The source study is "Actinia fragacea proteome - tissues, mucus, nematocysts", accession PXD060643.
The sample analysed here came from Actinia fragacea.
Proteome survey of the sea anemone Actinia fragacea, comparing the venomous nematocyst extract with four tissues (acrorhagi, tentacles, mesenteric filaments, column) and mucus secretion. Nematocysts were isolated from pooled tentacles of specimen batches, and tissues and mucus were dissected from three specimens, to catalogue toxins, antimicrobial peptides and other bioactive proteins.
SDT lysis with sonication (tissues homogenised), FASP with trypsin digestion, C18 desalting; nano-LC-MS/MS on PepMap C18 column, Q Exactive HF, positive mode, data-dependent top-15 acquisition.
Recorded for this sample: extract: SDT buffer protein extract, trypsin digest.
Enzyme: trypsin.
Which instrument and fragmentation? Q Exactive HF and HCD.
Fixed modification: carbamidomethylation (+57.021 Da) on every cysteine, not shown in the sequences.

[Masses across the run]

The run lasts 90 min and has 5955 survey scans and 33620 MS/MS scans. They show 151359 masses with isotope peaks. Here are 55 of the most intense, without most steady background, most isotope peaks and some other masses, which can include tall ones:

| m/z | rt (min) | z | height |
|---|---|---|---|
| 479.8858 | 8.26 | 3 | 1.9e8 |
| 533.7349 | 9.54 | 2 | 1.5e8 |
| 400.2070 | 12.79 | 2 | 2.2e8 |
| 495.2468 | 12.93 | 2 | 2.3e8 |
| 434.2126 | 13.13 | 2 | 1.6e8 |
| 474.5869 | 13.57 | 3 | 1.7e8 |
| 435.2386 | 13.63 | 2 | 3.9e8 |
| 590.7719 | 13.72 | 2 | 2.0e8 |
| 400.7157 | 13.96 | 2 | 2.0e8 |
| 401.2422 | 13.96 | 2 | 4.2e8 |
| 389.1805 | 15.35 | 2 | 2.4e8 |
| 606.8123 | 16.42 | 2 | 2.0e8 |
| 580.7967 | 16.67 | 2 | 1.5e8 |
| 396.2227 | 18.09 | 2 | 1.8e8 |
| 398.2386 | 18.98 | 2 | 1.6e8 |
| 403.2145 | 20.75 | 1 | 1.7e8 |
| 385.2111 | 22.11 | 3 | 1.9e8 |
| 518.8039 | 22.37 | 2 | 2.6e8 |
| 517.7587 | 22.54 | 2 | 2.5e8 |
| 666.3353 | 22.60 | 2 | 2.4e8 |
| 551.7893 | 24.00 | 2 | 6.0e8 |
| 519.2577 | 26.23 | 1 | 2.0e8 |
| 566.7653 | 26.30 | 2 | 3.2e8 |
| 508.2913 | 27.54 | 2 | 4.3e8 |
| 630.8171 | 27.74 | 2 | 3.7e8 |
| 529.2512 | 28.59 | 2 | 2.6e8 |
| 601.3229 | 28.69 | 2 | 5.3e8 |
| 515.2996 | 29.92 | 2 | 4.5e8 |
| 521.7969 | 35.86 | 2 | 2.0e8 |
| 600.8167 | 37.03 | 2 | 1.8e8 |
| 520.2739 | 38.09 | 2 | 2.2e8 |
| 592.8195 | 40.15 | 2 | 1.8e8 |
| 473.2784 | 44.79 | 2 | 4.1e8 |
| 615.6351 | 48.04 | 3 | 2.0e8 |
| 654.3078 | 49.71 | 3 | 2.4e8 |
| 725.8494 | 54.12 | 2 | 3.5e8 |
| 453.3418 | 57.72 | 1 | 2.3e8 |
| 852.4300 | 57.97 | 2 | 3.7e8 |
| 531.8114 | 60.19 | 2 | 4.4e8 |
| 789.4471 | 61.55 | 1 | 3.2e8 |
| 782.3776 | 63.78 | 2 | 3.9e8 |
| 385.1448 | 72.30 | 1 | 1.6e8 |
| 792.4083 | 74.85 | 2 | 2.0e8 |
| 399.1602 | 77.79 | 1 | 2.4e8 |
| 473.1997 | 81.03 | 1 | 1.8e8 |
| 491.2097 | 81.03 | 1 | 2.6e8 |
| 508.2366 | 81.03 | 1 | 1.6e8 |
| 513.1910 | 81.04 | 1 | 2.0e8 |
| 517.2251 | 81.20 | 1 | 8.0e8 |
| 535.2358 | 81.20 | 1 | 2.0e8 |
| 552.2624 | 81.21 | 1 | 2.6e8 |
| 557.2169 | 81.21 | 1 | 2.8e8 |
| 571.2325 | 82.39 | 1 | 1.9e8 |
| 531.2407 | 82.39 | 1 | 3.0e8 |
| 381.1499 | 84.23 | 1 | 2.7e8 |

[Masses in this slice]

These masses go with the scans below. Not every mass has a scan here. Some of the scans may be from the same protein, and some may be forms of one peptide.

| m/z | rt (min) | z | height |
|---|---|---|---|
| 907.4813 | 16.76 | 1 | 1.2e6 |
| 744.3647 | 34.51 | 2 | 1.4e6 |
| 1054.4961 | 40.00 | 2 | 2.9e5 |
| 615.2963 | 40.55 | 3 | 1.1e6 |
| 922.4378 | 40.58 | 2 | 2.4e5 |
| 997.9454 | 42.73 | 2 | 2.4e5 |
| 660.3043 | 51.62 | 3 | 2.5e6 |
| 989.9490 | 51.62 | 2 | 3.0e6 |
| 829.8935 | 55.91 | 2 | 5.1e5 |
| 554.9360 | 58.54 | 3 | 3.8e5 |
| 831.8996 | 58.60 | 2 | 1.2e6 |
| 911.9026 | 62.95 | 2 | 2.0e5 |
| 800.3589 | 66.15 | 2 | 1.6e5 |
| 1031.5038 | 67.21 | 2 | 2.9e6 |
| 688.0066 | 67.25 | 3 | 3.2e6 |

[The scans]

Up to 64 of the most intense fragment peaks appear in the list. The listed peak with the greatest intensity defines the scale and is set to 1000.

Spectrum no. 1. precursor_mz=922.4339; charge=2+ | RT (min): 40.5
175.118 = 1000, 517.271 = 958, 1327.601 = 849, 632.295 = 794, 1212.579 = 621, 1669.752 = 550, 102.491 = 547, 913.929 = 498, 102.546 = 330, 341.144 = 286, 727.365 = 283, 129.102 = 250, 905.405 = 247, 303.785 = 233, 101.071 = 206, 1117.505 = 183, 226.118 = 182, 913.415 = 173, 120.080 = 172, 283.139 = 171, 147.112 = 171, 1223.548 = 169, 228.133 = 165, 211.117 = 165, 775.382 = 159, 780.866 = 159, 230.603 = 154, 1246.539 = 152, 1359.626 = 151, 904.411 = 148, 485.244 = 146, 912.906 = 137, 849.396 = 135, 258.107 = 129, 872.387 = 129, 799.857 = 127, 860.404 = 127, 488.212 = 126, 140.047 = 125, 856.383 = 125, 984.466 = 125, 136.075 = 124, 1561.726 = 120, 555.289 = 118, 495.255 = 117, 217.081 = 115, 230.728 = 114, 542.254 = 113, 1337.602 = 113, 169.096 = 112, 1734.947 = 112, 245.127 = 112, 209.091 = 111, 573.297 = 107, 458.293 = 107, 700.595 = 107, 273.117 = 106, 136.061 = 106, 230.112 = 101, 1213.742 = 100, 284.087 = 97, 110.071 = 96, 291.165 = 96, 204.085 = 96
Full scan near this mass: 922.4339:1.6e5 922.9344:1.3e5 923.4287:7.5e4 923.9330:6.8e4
Interpreted peaks:
m/z 175.118: y1 +R
m/z 517.271: y4 +LND
m/z 632.295: y5 +D
m/z 860.404: y7 +LD
m/z 1117.505: y9 +QE
m/z 1246.539: y10 +E
m/z 1359.626: y11 +L
m/z 485.244: b4
m/z 727.365: b6 +LE
m/z 984.466: b8 +QE
m/z 1212.579: b10 +LD
m/z 1327.601: b11 +D
m/z 1669.752: b14 +LND
m/z 273.117: y2-NH3
m/z 799.857: y13-H2O++
m/z 211.117: b2-NH3
m/z 913.929: precursor-NH3++
m/z 228.133: int. LN
m/z 230.112: int. QE-CO
m/z 258.107: int. QE
m/z 101.071: Imm-Q
Best candidate: ARQELEQELDDLNDR (prob. 90%)

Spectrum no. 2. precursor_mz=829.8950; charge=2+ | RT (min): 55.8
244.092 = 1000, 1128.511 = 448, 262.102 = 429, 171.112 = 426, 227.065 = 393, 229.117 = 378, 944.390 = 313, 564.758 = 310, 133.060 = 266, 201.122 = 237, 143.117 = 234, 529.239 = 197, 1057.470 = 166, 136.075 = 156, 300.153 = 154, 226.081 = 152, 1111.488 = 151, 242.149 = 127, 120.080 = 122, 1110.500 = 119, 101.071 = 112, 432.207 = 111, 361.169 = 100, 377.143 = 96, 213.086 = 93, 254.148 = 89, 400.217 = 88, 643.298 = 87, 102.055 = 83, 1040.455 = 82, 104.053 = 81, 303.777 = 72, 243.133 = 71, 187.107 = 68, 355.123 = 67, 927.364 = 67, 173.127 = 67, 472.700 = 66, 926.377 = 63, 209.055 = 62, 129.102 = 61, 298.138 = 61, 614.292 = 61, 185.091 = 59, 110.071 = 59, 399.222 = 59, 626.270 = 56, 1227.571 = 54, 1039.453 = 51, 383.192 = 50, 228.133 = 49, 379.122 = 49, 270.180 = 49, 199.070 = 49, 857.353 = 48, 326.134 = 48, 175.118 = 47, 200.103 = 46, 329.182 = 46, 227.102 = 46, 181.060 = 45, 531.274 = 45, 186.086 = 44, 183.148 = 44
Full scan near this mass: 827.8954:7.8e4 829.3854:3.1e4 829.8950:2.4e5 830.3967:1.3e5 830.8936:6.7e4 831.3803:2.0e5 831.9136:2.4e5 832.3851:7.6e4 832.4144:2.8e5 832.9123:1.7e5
Interpreted peaks:
m/z 133.060: y1 +N
m/z 262.102: y2 +E
m/z 361.169: y3 +V
m/z 432.207: y4 +A
m/z 531.274: y5 +V
m/z 400.217: b4
m/z 643.298: b6 +NE
m/z 944.390: b9 +GDE
m/z 1057.470: b10 +L
m/z 1128.511: b11 +A
m/z 1227.571: b12 +V
m/z 244.092: y2-H2O
m/z 254.148: b3-H2O
m/z 383.192: b4-NH3
m/z 626.270: b6-NH3
m/z 926.377: b9-H2O
m/z 927.364: b9-NH3
m/z 1040.455: b10-NH3
m/z 1110.500: b11-H2O
m/z 1111.488: b11-NH3
m/z 143.117: int. AV-CO
m/z 171.112: int. AV
m/z 173.127: int. SL-CO
m/z 201.122: int. SL
m/z 229.117: int. VE
m/z 242.149: int. LQ
m/z 243.133: int. EL
m/z 270.180: int. VAV
m/z 300.153: int. AVE
m/z 329.182: int. SLQ
m/z 399.222: int. VAVE
m/z 101.071: Imm-Q
m/z 102.055: Imm-E
Best candidate: ASLQNEGDELAVAVEN (prob. 99%)

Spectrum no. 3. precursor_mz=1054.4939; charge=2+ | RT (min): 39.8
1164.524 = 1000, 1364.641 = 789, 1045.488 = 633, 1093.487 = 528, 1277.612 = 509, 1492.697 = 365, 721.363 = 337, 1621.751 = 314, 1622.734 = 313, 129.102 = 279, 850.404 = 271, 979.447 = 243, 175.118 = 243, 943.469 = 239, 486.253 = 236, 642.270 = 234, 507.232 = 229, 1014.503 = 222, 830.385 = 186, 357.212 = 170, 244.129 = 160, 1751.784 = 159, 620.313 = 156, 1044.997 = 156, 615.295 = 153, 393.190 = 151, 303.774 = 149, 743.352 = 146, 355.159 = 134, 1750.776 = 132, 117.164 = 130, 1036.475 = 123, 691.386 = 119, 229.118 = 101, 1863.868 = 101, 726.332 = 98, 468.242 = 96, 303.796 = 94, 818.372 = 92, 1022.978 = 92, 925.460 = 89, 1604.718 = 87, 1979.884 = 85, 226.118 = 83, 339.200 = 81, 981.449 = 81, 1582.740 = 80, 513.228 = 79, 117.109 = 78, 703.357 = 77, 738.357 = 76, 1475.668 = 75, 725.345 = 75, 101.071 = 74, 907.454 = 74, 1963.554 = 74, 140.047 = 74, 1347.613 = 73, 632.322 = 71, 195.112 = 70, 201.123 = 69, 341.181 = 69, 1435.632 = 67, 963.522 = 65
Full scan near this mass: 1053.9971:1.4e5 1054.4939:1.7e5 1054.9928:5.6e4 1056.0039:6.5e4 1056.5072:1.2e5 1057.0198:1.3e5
Interpreted peaks:
m/z 175.118: y1 +R
m/z 393.190: y3 +SM
m/z 507.232: y4 +N
m/z 620.313: y5 +I
m/z 721.363: y6 +T
m/z 850.404: y7 +E
m/z 979.447: y8 +E
m/z 1093.487: y9 +N
m/z 1164.524: y10 +A
m/z 1277.612: y11 +L
m/z 1364.641: y12 +S
m/z 1492.697: y13 +Q
m/z 1621.751: y14 +E
m/z 1750.776: y15 +E
m/z 1863.868: y16 +L
m/z 244.129: b2 +KD
m/z 357.212: b3 +L
m/z 486.253: b4 +E
m/z 615.295: b5 +E
m/z 743.352: b6 +Q
m/z 830.385: b7 +S
m/z 943.469: b8 +L
m/z 1014.503: b9 +A
m/z 703.357: y6-H2O
m/z 1347.613: y12-NH3
m/z 1475.668: y13-NH3
m/z 1604.718: y14-NH3
m/z 226.118: b2-H2O
m/z 339.200: b3-H2O
m/z 468.242: b4-H2O
m/z 725.345: b6-H2O
m/z 726.332: b6-NH3
m/z 925.460: b8-H2O
m/z 1582.740: b14-H2O
m/z 1044.997: precursor-H2O++
m/z 1045.488: precursor-NH3++
m/z 201.123: int. SL
m/z 229.118: int. DL
m/z 101.071: Imm-Q
m/z 1751.784: y15 M+1
Best candidate: KDLEEQSLANEETINSMR at M+1 (prob. 90%)

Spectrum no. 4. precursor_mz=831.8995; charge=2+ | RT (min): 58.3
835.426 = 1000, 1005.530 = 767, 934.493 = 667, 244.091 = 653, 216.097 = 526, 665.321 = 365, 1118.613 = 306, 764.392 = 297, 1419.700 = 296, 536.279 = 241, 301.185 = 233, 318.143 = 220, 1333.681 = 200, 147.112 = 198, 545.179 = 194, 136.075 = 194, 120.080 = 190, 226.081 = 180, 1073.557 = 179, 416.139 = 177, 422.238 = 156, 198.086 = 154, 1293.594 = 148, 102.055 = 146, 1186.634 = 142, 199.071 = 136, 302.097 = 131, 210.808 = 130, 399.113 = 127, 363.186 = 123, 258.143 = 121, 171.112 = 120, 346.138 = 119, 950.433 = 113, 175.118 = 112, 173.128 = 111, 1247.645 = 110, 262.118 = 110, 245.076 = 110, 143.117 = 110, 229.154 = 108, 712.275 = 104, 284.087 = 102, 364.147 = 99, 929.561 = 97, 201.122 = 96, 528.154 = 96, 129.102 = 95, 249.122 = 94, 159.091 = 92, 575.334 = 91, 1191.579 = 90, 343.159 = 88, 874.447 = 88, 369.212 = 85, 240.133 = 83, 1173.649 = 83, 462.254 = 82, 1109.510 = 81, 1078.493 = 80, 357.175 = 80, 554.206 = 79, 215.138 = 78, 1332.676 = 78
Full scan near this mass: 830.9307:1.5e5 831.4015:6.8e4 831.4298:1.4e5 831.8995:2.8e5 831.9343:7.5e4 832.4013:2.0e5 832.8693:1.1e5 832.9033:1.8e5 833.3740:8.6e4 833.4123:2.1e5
Interpreted peaks:
m/z 147.112: y1 +K
m/z 422.238: y3 +FQ
m/z 536.279: y4 +N
m/z 665.321: y5 +E
m/z 764.392: y6 +V
m/z 835.426: y7 +A
m/z 934.493: y8 +V
m/z 1005.530: y9 +A
m/z 1118.613: y10 +L
m/z 1247.645: y11 +E
m/z 1419.700: y13 +GD
m/z 244.091: b2 +NE
m/z 416.139: b4 +GD
m/z 545.179: b5 +E
m/z 129.102: y1-H2O
m/z 258.143: y2-NH3
m/z 226.081: b2-H2O
m/z 284.087: b3-NH3
m/z 399.113: b4-NH3
m/z 528.154: b5-NH3
m/z 712.275: b7-NH3
m/z 1109.510: b11-H2O
m/z 216.097: a2
m/z 143.117: int. AV-CO
m/z 171.112: int. AV
m/z 245.076: int. DE
m/z 262.118: int. NF
m/z 302.097: int. EGD
m/z 343.159: int. VEN
m/z 102.055: Imm-E
m/z 120.080: Imm-F
Best candidate: NEGDELAVAVENFQK (prob. 99%)

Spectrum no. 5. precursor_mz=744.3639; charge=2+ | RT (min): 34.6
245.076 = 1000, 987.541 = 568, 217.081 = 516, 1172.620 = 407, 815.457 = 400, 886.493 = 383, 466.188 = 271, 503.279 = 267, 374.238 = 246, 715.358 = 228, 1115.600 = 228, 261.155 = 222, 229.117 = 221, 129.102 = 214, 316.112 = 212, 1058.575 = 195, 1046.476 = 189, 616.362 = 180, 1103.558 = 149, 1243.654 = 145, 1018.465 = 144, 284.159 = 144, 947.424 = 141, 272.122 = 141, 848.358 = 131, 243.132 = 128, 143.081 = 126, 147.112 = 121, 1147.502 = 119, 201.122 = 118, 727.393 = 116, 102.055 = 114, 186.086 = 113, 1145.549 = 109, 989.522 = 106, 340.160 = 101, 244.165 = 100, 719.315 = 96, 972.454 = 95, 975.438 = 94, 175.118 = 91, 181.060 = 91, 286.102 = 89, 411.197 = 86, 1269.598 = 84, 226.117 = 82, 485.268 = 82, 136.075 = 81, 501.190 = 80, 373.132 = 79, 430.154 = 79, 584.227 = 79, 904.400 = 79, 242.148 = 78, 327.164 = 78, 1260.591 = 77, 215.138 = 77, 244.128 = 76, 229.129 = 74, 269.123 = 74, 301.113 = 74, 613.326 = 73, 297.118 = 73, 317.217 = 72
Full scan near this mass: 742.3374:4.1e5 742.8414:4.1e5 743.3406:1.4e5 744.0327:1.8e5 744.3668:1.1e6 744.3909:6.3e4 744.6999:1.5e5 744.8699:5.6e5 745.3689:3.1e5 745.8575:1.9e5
Interpreted peaks:
m/z 147.112: y1 +K
m/z 261.155: y2 +N
m/z 374.238: y3 +L
m/z 503.279: y4 +E
m/z 616.362: y5 +L
m/z 815.457: y7 +AQ
m/z 886.493: y8 +A
m/z 987.541: y9 +T
m/z 1058.575: y10 +A
m/z 1115.600: y11 +G
m/z 1172.620: y12 +G
m/z 1243.654: y13 +A
m/z 245.076: b2 +DE
m/z 316.112: b3 +A
m/z 373.132: b4 +G
m/z 430.154: b5 +G
m/z 501.190: b6 +A
m/z 129.102: y1-H2O
m/z 244.128: y2-NH3
m/z 485.268: y4-H2O
m/z 727.393: y6-NH3
m/z 613.326: y13-H2O++
m/z 584.227: b7-H2O
m/z 217.081: a2
m/z 143.081: int. AA
m/z 186.086: int. AGG
m/z 215.138: int. LE-CO
m/z 242.148: int. QL
m/z 243.132: int. LE
m/z 102.055: Imm-E
Best candidate: DEAGGATAAQLELNK (prob. 99%)

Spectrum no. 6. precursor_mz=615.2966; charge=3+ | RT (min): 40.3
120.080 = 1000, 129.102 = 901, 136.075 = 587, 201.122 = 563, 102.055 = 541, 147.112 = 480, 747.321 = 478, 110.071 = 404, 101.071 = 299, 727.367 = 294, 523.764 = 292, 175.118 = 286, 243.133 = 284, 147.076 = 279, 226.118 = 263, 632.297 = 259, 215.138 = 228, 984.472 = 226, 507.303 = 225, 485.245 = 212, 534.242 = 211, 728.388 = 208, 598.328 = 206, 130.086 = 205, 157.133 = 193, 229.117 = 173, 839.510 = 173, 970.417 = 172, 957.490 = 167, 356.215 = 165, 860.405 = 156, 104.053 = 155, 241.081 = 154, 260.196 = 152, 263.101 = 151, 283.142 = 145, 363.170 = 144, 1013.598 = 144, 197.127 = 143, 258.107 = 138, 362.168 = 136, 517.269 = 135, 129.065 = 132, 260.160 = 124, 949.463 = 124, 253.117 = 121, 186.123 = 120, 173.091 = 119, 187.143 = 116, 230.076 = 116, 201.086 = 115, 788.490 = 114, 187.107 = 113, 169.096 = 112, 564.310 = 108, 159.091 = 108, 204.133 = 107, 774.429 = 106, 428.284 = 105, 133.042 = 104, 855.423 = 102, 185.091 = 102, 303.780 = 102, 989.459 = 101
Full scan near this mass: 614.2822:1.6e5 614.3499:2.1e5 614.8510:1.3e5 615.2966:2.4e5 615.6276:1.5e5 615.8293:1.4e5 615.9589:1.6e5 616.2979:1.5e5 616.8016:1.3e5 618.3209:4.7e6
The same neutral mass as scan 1, at another charge and at about the same time. Shared peaks include that scan's b4, b6, b8, y1, y4, y5 and y7.
Interpreted peaks:
m/z 175.118: y1 +R
m/z 517.269: y4 +LND
m/z 632.297: y5 +D
m/z 747.321: y6 +D
m/z 860.405: y7 +L
m/z 989.459: y8 +E
m/z 485.245: b4
m/z 598.328: b5 +L
m/z 727.367: b6 +E
m/z 855.423: b7 +Q
m/z 984.472: b8 +E
m/z 101.071: Imm-Q
m/z 102.055: Imm-E
Best candidate: ARQELEQELDDLNDR (prob. 99%)

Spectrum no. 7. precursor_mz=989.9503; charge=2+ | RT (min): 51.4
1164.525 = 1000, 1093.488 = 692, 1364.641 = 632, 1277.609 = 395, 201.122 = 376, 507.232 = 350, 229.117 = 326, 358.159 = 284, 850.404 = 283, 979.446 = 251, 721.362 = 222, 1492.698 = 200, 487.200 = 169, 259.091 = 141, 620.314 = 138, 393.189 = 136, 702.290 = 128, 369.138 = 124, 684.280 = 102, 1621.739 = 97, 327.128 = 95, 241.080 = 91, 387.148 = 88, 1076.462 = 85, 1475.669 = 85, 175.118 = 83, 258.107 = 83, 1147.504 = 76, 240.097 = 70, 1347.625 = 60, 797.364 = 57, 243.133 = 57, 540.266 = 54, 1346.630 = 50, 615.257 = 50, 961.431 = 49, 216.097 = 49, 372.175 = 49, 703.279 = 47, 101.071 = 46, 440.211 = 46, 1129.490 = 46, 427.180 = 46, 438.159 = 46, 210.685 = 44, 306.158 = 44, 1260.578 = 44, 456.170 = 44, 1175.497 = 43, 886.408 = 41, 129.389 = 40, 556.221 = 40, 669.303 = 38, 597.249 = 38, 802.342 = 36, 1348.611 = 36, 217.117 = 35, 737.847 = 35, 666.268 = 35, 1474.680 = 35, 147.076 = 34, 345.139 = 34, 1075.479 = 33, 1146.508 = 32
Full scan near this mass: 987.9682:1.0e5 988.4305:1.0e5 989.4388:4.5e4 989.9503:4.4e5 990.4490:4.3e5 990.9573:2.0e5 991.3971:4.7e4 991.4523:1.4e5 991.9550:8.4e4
Interpreted peaks:
m/z 175.118: y1 +R
m/z 306.158: y2 +M
m/z 393.189: y3 +S
m/z 507.232: y4 +N
m/z 620.314: y5 +I
m/z 721.362: y6 +T
m/z 850.404: y7 +E
m/z 979.446: y8 +E
m/z 1093.488: y9 +N
m/z 1164.525: y10 +A
m/z 1277.609: y11 +L
m/z 1364.641: y12 +S
m/z 1492.698: y13 +Q
m/z 1621.739: y14 +E
m/z 229.117: b2 +DL
m/z 358.159: b3 +E
m/z 487.200: b4 +E
m/z 615.257: b5 +Q
m/z 702.290: b6 +S
m/z 886.408: b8 +LA
m/z 1129.490: b10 +NE
m/z 961.431: y8-H2O
m/z 1075.479: y9-H2O
m/z 1076.462: y9-NH3
m/z 1146.508: y10-H2O
m/z 1147.504: y10-NH3
m/z 1260.578: y11-NH3
m/z 1346.630: y12-H2O
m/z 1347.625: y12-NH3
m/z 1474.680: y13-H2O
m/z 1475.669: y13-NH3
m/z 737.847: y13-H2O++
m/z 597.249: b5-H2O
m/z 684.280: b6-H2O
m/z 797.364: b7-H2O
m/z 201.122: a2
m/z 216.097: int. QS
m/z 240.097: int. EQ-H2O
m/z 241.080: int. EE-H2O
m/z 243.133: int. LE
m/z 258.107: int. EQ
m/z 259.091: int. EE
m/z 327.128: int. EQS-H2O
m/z 345.139: int. EQS
m/z 369.138: int. EEQ-H2O
m/z 372.175: int. LEE
m/z 387.148: int. EEQ
m/z 101.071: Imm-Q
Best candidate: DLEEQSLANEETINSMR (prob. 99%)

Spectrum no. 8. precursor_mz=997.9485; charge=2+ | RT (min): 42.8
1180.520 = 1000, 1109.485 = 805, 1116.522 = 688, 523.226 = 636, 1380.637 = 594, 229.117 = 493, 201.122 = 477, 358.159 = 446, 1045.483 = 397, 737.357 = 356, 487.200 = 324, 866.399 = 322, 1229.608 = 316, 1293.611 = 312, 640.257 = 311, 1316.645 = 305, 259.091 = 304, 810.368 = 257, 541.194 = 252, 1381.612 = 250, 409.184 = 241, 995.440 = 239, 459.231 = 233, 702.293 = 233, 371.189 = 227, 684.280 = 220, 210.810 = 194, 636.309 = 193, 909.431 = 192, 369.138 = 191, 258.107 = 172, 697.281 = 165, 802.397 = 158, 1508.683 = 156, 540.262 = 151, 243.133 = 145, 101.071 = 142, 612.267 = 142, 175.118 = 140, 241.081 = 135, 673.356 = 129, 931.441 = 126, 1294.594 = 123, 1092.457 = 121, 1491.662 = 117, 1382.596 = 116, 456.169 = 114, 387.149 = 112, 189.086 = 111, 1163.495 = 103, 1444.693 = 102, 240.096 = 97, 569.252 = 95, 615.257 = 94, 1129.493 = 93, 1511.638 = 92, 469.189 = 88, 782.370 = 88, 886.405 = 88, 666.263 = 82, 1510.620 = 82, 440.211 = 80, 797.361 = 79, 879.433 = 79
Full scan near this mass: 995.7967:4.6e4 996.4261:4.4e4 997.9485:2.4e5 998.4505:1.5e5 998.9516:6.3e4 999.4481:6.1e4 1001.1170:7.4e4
Against scan 7, the neutral mass is about 16.00 Da heavier. Shared peaks include that scan's b2, b3, b4, b5, b6, b8, b10 and y1. Shifted by that mass: that scan's y3 to 409.184, y4 to 523.226, y5 to 636.309, y6 to 737.357, y7 to 866.399.
Interpreted peaks:
m/z 175.118: y1 +R
m/z 409.184: y3 +SM(+15.99)
m/z 523.226: y4 +N
m/z 636.309: y5 +I
m/z 737.357: y6 +T
m/z 866.399: y7 +E
m/z 995.440: y8 +E
m/z 1109.485: y9 +N
m/z 1180.520: y10 +A
m/z 1293.611: y11 +L
m/z 1380.637: y12 +S
m/z 1508.683: y13 +Q
m/z 229.117: b2 +DL
m/z 358.159: b3 +E
m/z 487.200: b4 +E
m/z 615.257: b5 +Q
m/z 702.293: b6 +S
m/z 886.405: b8 +LA
m/z 1129.493: b10 +NE
m/z 459.231: y4-CH4SO
m/z 673.356: y6-CH4SO
m/z 802.397: y7-CH4SO
m/z 931.441: y8-CH4SO
m/z 1045.483: y9-CH4SO
m/z 1092.457: y9-NH3
m/z 1116.522: y10-CH4SO
m/z 1163.495: y10-NH3
m/z 1229.608: y11-CH4SO
m/z 1316.645: y12-CH4SO
m/z 1444.693: y13-CH4SO
m/z 1491.662: y13-NH3
m/z 810.368: y14-H2O++
m/z 469.189: b4-H2O
m/z 684.280: b6-H2O
m/z 797.361: b7-H2O
m/z 201.122: a2
m/z 240.096: int. EQ-H2O
m/z 241.081: int. EE-H2O
m/z 243.133: int. LE
m/z 258.107: int. EQ
m/z 259.091: int. EE
m/z 369.138: int. EEQ-H2O
m/z 387.149: int. EEQ
m/z 101.071: Imm-Q
Best candidate: DLEEQSLANEETINSM(+15.99)R (prob. 99%)

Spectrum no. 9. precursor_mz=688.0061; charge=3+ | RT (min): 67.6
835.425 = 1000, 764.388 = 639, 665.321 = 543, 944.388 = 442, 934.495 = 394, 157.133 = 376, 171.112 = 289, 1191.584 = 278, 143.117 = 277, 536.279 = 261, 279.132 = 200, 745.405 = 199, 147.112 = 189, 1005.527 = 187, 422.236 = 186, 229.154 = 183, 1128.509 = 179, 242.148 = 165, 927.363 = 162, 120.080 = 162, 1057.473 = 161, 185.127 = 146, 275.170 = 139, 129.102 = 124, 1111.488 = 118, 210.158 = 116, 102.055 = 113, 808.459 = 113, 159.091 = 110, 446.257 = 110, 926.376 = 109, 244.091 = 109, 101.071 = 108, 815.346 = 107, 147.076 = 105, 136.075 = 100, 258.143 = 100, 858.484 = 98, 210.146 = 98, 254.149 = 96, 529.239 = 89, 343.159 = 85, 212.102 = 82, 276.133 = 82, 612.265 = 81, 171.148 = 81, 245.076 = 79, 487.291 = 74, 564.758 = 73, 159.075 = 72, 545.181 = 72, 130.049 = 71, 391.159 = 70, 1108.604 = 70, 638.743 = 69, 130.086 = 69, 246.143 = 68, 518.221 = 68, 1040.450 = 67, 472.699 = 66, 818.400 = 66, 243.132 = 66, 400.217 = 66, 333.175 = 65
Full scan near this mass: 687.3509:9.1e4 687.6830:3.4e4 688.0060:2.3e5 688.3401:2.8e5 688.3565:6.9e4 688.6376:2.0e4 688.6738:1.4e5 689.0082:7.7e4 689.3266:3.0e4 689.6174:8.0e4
Relative to scan 4, this peptide measures about 399.21 Da heavier. Shared peaks include scan 4's y1, y3, y4, y5, y6, y7, y8 and y9. Shifted by that mass: scan 4's b4 to 815.346 (b8 here), b5 to 944.388 (b9 here).
Interpreted peaks:
m/z 147.112: y1 +K
m/z 275.170: y2 +Q
m/z 422.236: y3 +F
m/z 536.279: y4 +N
m/z 665.321: y5 +E
m/z 764.388: y6 +V
m/z 835.425: y7 +A
m/z 934.495: y8 +V
m/z 1005.527: y9 +A
m/z 159.075: b2 +AS
m/z 400.217: b4 +LQ
m/z 815.346: b8
m/z 944.388: b9 +E
m/z 1057.473: b10 +L
m/z 1128.509: b11 +A
m/z 129.102: y1-H2O
m/z 130.086: y1-NH3
m/z 258.143: y2-NH3
m/z 818.400: y7-NH3
m/z 254.149: b3-H2O
m/z 926.376: b9-H2O
m/z 927.363: b9-NH3
m/z 1040.450: b10-NH3
m/z 1111.488: b11-NH3
m/z 143.117: int. AV-CO
m/z 157.133: int. LA-CO
m/z 171.112: int. AV
m/z 185.127: int. LA
m/z 242.148: int. LQ
m/z 243.132: int. EL
m/z 244.091: int. NE
m/z 245.076: int. DE
m/z 276.133: int. FQ
m/z 343.159: int. VEN
m/z 391.159: int. ENF
m/z 101.071: Imm-Q
m/z 102.055: Imm-E
m/z 120.080: Imm-F
Best candidate: ASLQNEGDELAVAVENFQK (prob. 99%)

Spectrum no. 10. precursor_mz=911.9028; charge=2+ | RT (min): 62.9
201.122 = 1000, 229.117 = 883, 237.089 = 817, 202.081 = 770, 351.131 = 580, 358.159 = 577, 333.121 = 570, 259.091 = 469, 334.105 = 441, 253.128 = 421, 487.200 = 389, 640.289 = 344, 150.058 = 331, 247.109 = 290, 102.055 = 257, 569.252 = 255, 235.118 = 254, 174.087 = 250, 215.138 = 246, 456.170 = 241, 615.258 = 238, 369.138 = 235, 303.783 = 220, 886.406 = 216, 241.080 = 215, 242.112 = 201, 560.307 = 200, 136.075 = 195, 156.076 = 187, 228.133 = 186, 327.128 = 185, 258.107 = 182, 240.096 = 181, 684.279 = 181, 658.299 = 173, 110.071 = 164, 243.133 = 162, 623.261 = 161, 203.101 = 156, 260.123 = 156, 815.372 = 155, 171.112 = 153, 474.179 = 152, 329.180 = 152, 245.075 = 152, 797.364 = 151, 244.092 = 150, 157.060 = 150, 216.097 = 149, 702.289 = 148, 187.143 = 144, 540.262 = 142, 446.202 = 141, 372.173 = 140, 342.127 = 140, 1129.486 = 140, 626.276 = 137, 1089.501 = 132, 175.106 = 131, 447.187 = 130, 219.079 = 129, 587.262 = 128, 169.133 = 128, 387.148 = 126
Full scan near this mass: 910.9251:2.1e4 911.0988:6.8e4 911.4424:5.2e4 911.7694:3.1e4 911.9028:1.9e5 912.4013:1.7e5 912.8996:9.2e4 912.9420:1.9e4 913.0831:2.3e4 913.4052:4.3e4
Against scan 7, this peptide measures about 156.10 Da lighter. Shared peaks include that scan's b2, b3, b4, b5, b6, b8 and b10. Shifted by that mass: scan 7's y2 to 150.058 (y1 here), y3 to 237.089 (y2 here), y4 to 351.131 (y3 here).
Interpreted peaks:
m/z 150.058: y1 +M
m/z 237.089: y2 +S
m/z 351.131: y3 +N
m/z 229.117: b2 +DL
m/z 358.159: b3 +E
m/z 487.200: b4 +E
m/z 615.258: b5 +Q
m/z 702.289: b6 +S
m/z 815.372: b7 +L
m/z 886.406: b8 +A
m/z 1129.486: b10 +NE
m/z 219.079: y2-H2O
m/z 333.121: y3-H2O
m/z 334.105: y3-NH3
m/z 446.202: y4-H2O
m/z 447.187: y4-NH3
m/z 684.279: b6-H2O
m/z 797.364: b7-H2O
m/z 201.122: a2
m/z 587.262: a5
m/z 174.087: int. NS-CO
m/z 187.143: int. TI-CO
m/z 202.081: int. NS
m/z 215.138: int. TI
m/z 216.097: int. QS
m/z 228.133: int. IN
m/z 240.096: int. EQ-H2O
m/z 241.080: int. EE-H2O
m/z 243.133: int. LE
m/z 244.092: int. NE
m/z 258.107: int. EQ
m/z 259.091: int. EE
m/z 329.180: int. QSL
m/z 369.138: int. EEQ-H2O
m/z 372.173: int. LEE
m/z 387.148: int. EEQ
m/z 474.179: int. EEQS
m/z 102.055: Imm-E
Best candidate: DLEEQSLANEETINSM (prob. 99%)

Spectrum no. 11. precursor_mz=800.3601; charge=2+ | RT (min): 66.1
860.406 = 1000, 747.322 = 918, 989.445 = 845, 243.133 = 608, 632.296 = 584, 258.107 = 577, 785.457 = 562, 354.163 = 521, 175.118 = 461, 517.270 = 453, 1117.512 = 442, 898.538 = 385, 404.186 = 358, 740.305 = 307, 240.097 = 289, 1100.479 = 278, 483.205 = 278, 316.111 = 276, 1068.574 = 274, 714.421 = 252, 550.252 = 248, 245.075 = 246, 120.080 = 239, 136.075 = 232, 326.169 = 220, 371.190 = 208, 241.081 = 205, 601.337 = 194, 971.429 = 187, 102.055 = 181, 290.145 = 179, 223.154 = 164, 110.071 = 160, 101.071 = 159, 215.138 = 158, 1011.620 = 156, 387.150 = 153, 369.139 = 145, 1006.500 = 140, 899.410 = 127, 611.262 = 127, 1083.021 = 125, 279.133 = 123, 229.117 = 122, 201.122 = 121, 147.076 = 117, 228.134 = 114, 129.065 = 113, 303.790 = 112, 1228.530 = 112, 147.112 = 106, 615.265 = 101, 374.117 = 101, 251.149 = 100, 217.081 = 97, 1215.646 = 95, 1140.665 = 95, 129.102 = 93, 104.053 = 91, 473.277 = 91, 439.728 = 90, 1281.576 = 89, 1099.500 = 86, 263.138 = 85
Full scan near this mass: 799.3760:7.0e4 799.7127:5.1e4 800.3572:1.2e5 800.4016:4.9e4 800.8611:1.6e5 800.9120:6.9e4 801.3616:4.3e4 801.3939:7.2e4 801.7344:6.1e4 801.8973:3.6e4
Against scan 1, the neutral mass is about 244.15 Da lighter. Recurring here: scan 1's y1, y4, y5, y7 and y9. Moved by the same mass: scan 1's b6 to 483.205 (b4 here), b8 to 740.305 (b6 here).
Interpreted peaks:
m/z 175.118: y1 +R
m/z 290.145: y2 +D
m/z 404.186: y3 +N
m/z 517.270: y4 +L
m/z 632.296: y5 +D
m/z 747.322: y6 +D
m/z 860.406: y7 +L
m/z 989.445: y8 +E
m/z 1117.512: y9 +Q
m/z 241.081: b2 +(-17.03)-QE
m/z 354.163: b3 +L
m/z 483.205: b4 +E
m/z 611.262: b5 +Q
m/z 740.305: b6 +E
m/z 615.265: y5-NH3
m/z 971.429: y8-H2O
m/z 1099.500: y9-H2O
m/z 1100.479: y9-NH3
m/z 550.252: y9-H2O++
m/z 1228.530: y10-H2O
m/z 326.169: a3
m/z 201.122: int. LD-CO
m/z 215.138: int. EL-CO
m/z 228.134: int. LN
m/z 229.117: int. LD
m/z 240.097: int. EQ-H2O
m/z 243.133: int. EL
m/z 258.107: int. EQ
m/z 369.139: int. EQE-H2O
m/z 371.190: int. LEQ
m/z 387.150: int. EQE
m/z 101.071: Imm-Q
m/z 102.055: Imm-E
Best candidate: (-17.03)-QELEQELDDLNDR (prob. 99%)

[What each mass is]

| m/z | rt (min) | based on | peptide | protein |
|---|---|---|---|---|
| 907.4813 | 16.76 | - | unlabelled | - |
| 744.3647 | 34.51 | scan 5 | DEAGGATAAQLELNK | Myosin heavy chain, striated muscle-like isoform X1 (A0A6P8IE54) |
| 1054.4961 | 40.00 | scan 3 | KDLEEQSLANEETINSMR at M+1 | Myosin heavy chain, striated muscle-like isoform X1 (A0A6P8IE54) |
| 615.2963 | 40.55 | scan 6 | ARQELEQELDDLNDR | Myosin heavy chain, striated muscle-like isoform X1 (A0A6P8IE54) |
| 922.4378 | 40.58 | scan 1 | ARQELEQELDDLNDR | Myosin heavy chain, striated muscle-like isoform X1 (A0A6P8IE54) |
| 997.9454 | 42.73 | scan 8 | DLEEQSLANEETINSM(+15.99)R | Myosin heavy chain, striated muscle-like isoform X1 (A0A6P8IE54) |
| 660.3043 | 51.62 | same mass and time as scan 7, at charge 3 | DLEEQSLANEETINSMR | Myosin heavy chain, striated muscle-like isoform X1 (A0A6P8IE54) |
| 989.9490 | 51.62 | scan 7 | DLEEQSLANEETINSMR | Myosin heavy chain, striated muscle-like isoform X1 (A0A6P8IE54) |
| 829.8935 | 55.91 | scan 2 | ASLQNEGDELAVAVEN | Myosin heavy chain, striated muscle-like isoform X1 (A0A6P8IE54) |
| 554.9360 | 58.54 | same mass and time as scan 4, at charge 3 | NEGDELAVAVENFQK | Myosin heavy chain, striated muscle-like isoform X1 (A0A6P8IE54) |
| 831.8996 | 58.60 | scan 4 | NEGDELAVAVENFQK | Myosin heavy chain, striated muscle-like isoform X1 (A0A6P8IE54) |
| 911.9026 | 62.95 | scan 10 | DLEEQSLANEETINSM | Myosin heavy chain, striated muscle-like isoform X1 (A0A6P8IE54) |
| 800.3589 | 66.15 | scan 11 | (-17.03)-QELEQELDDLNDR | Myosin heavy chain, striated muscle-like isoform X1 (A0A6P8IE54) |
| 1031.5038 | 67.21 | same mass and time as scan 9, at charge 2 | ASLQNEGDELAVAVENFQK | Myosin heavy chain, striated muscle-like isoform X1 (A0A6P8IE54) |
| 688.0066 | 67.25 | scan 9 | ASLQNEGDELAVAVENFQK | Myosin heavy chain, striated muscle-like isoform X1 (A0A6P8IE54) |

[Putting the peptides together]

- Scans 1, 2, 3, 4, 5, 6, 7, 8, 9, 10 and 11: 9 peptides of Myosin heavy chain, striated muscle-like isoform X1 (LOC116299520, A0A6P8IE54, Actinia tenebrosa). These scans cover residues 1125-1139, 1141-1155, 1166-1183 and 1212-1230 of its 1948 residues.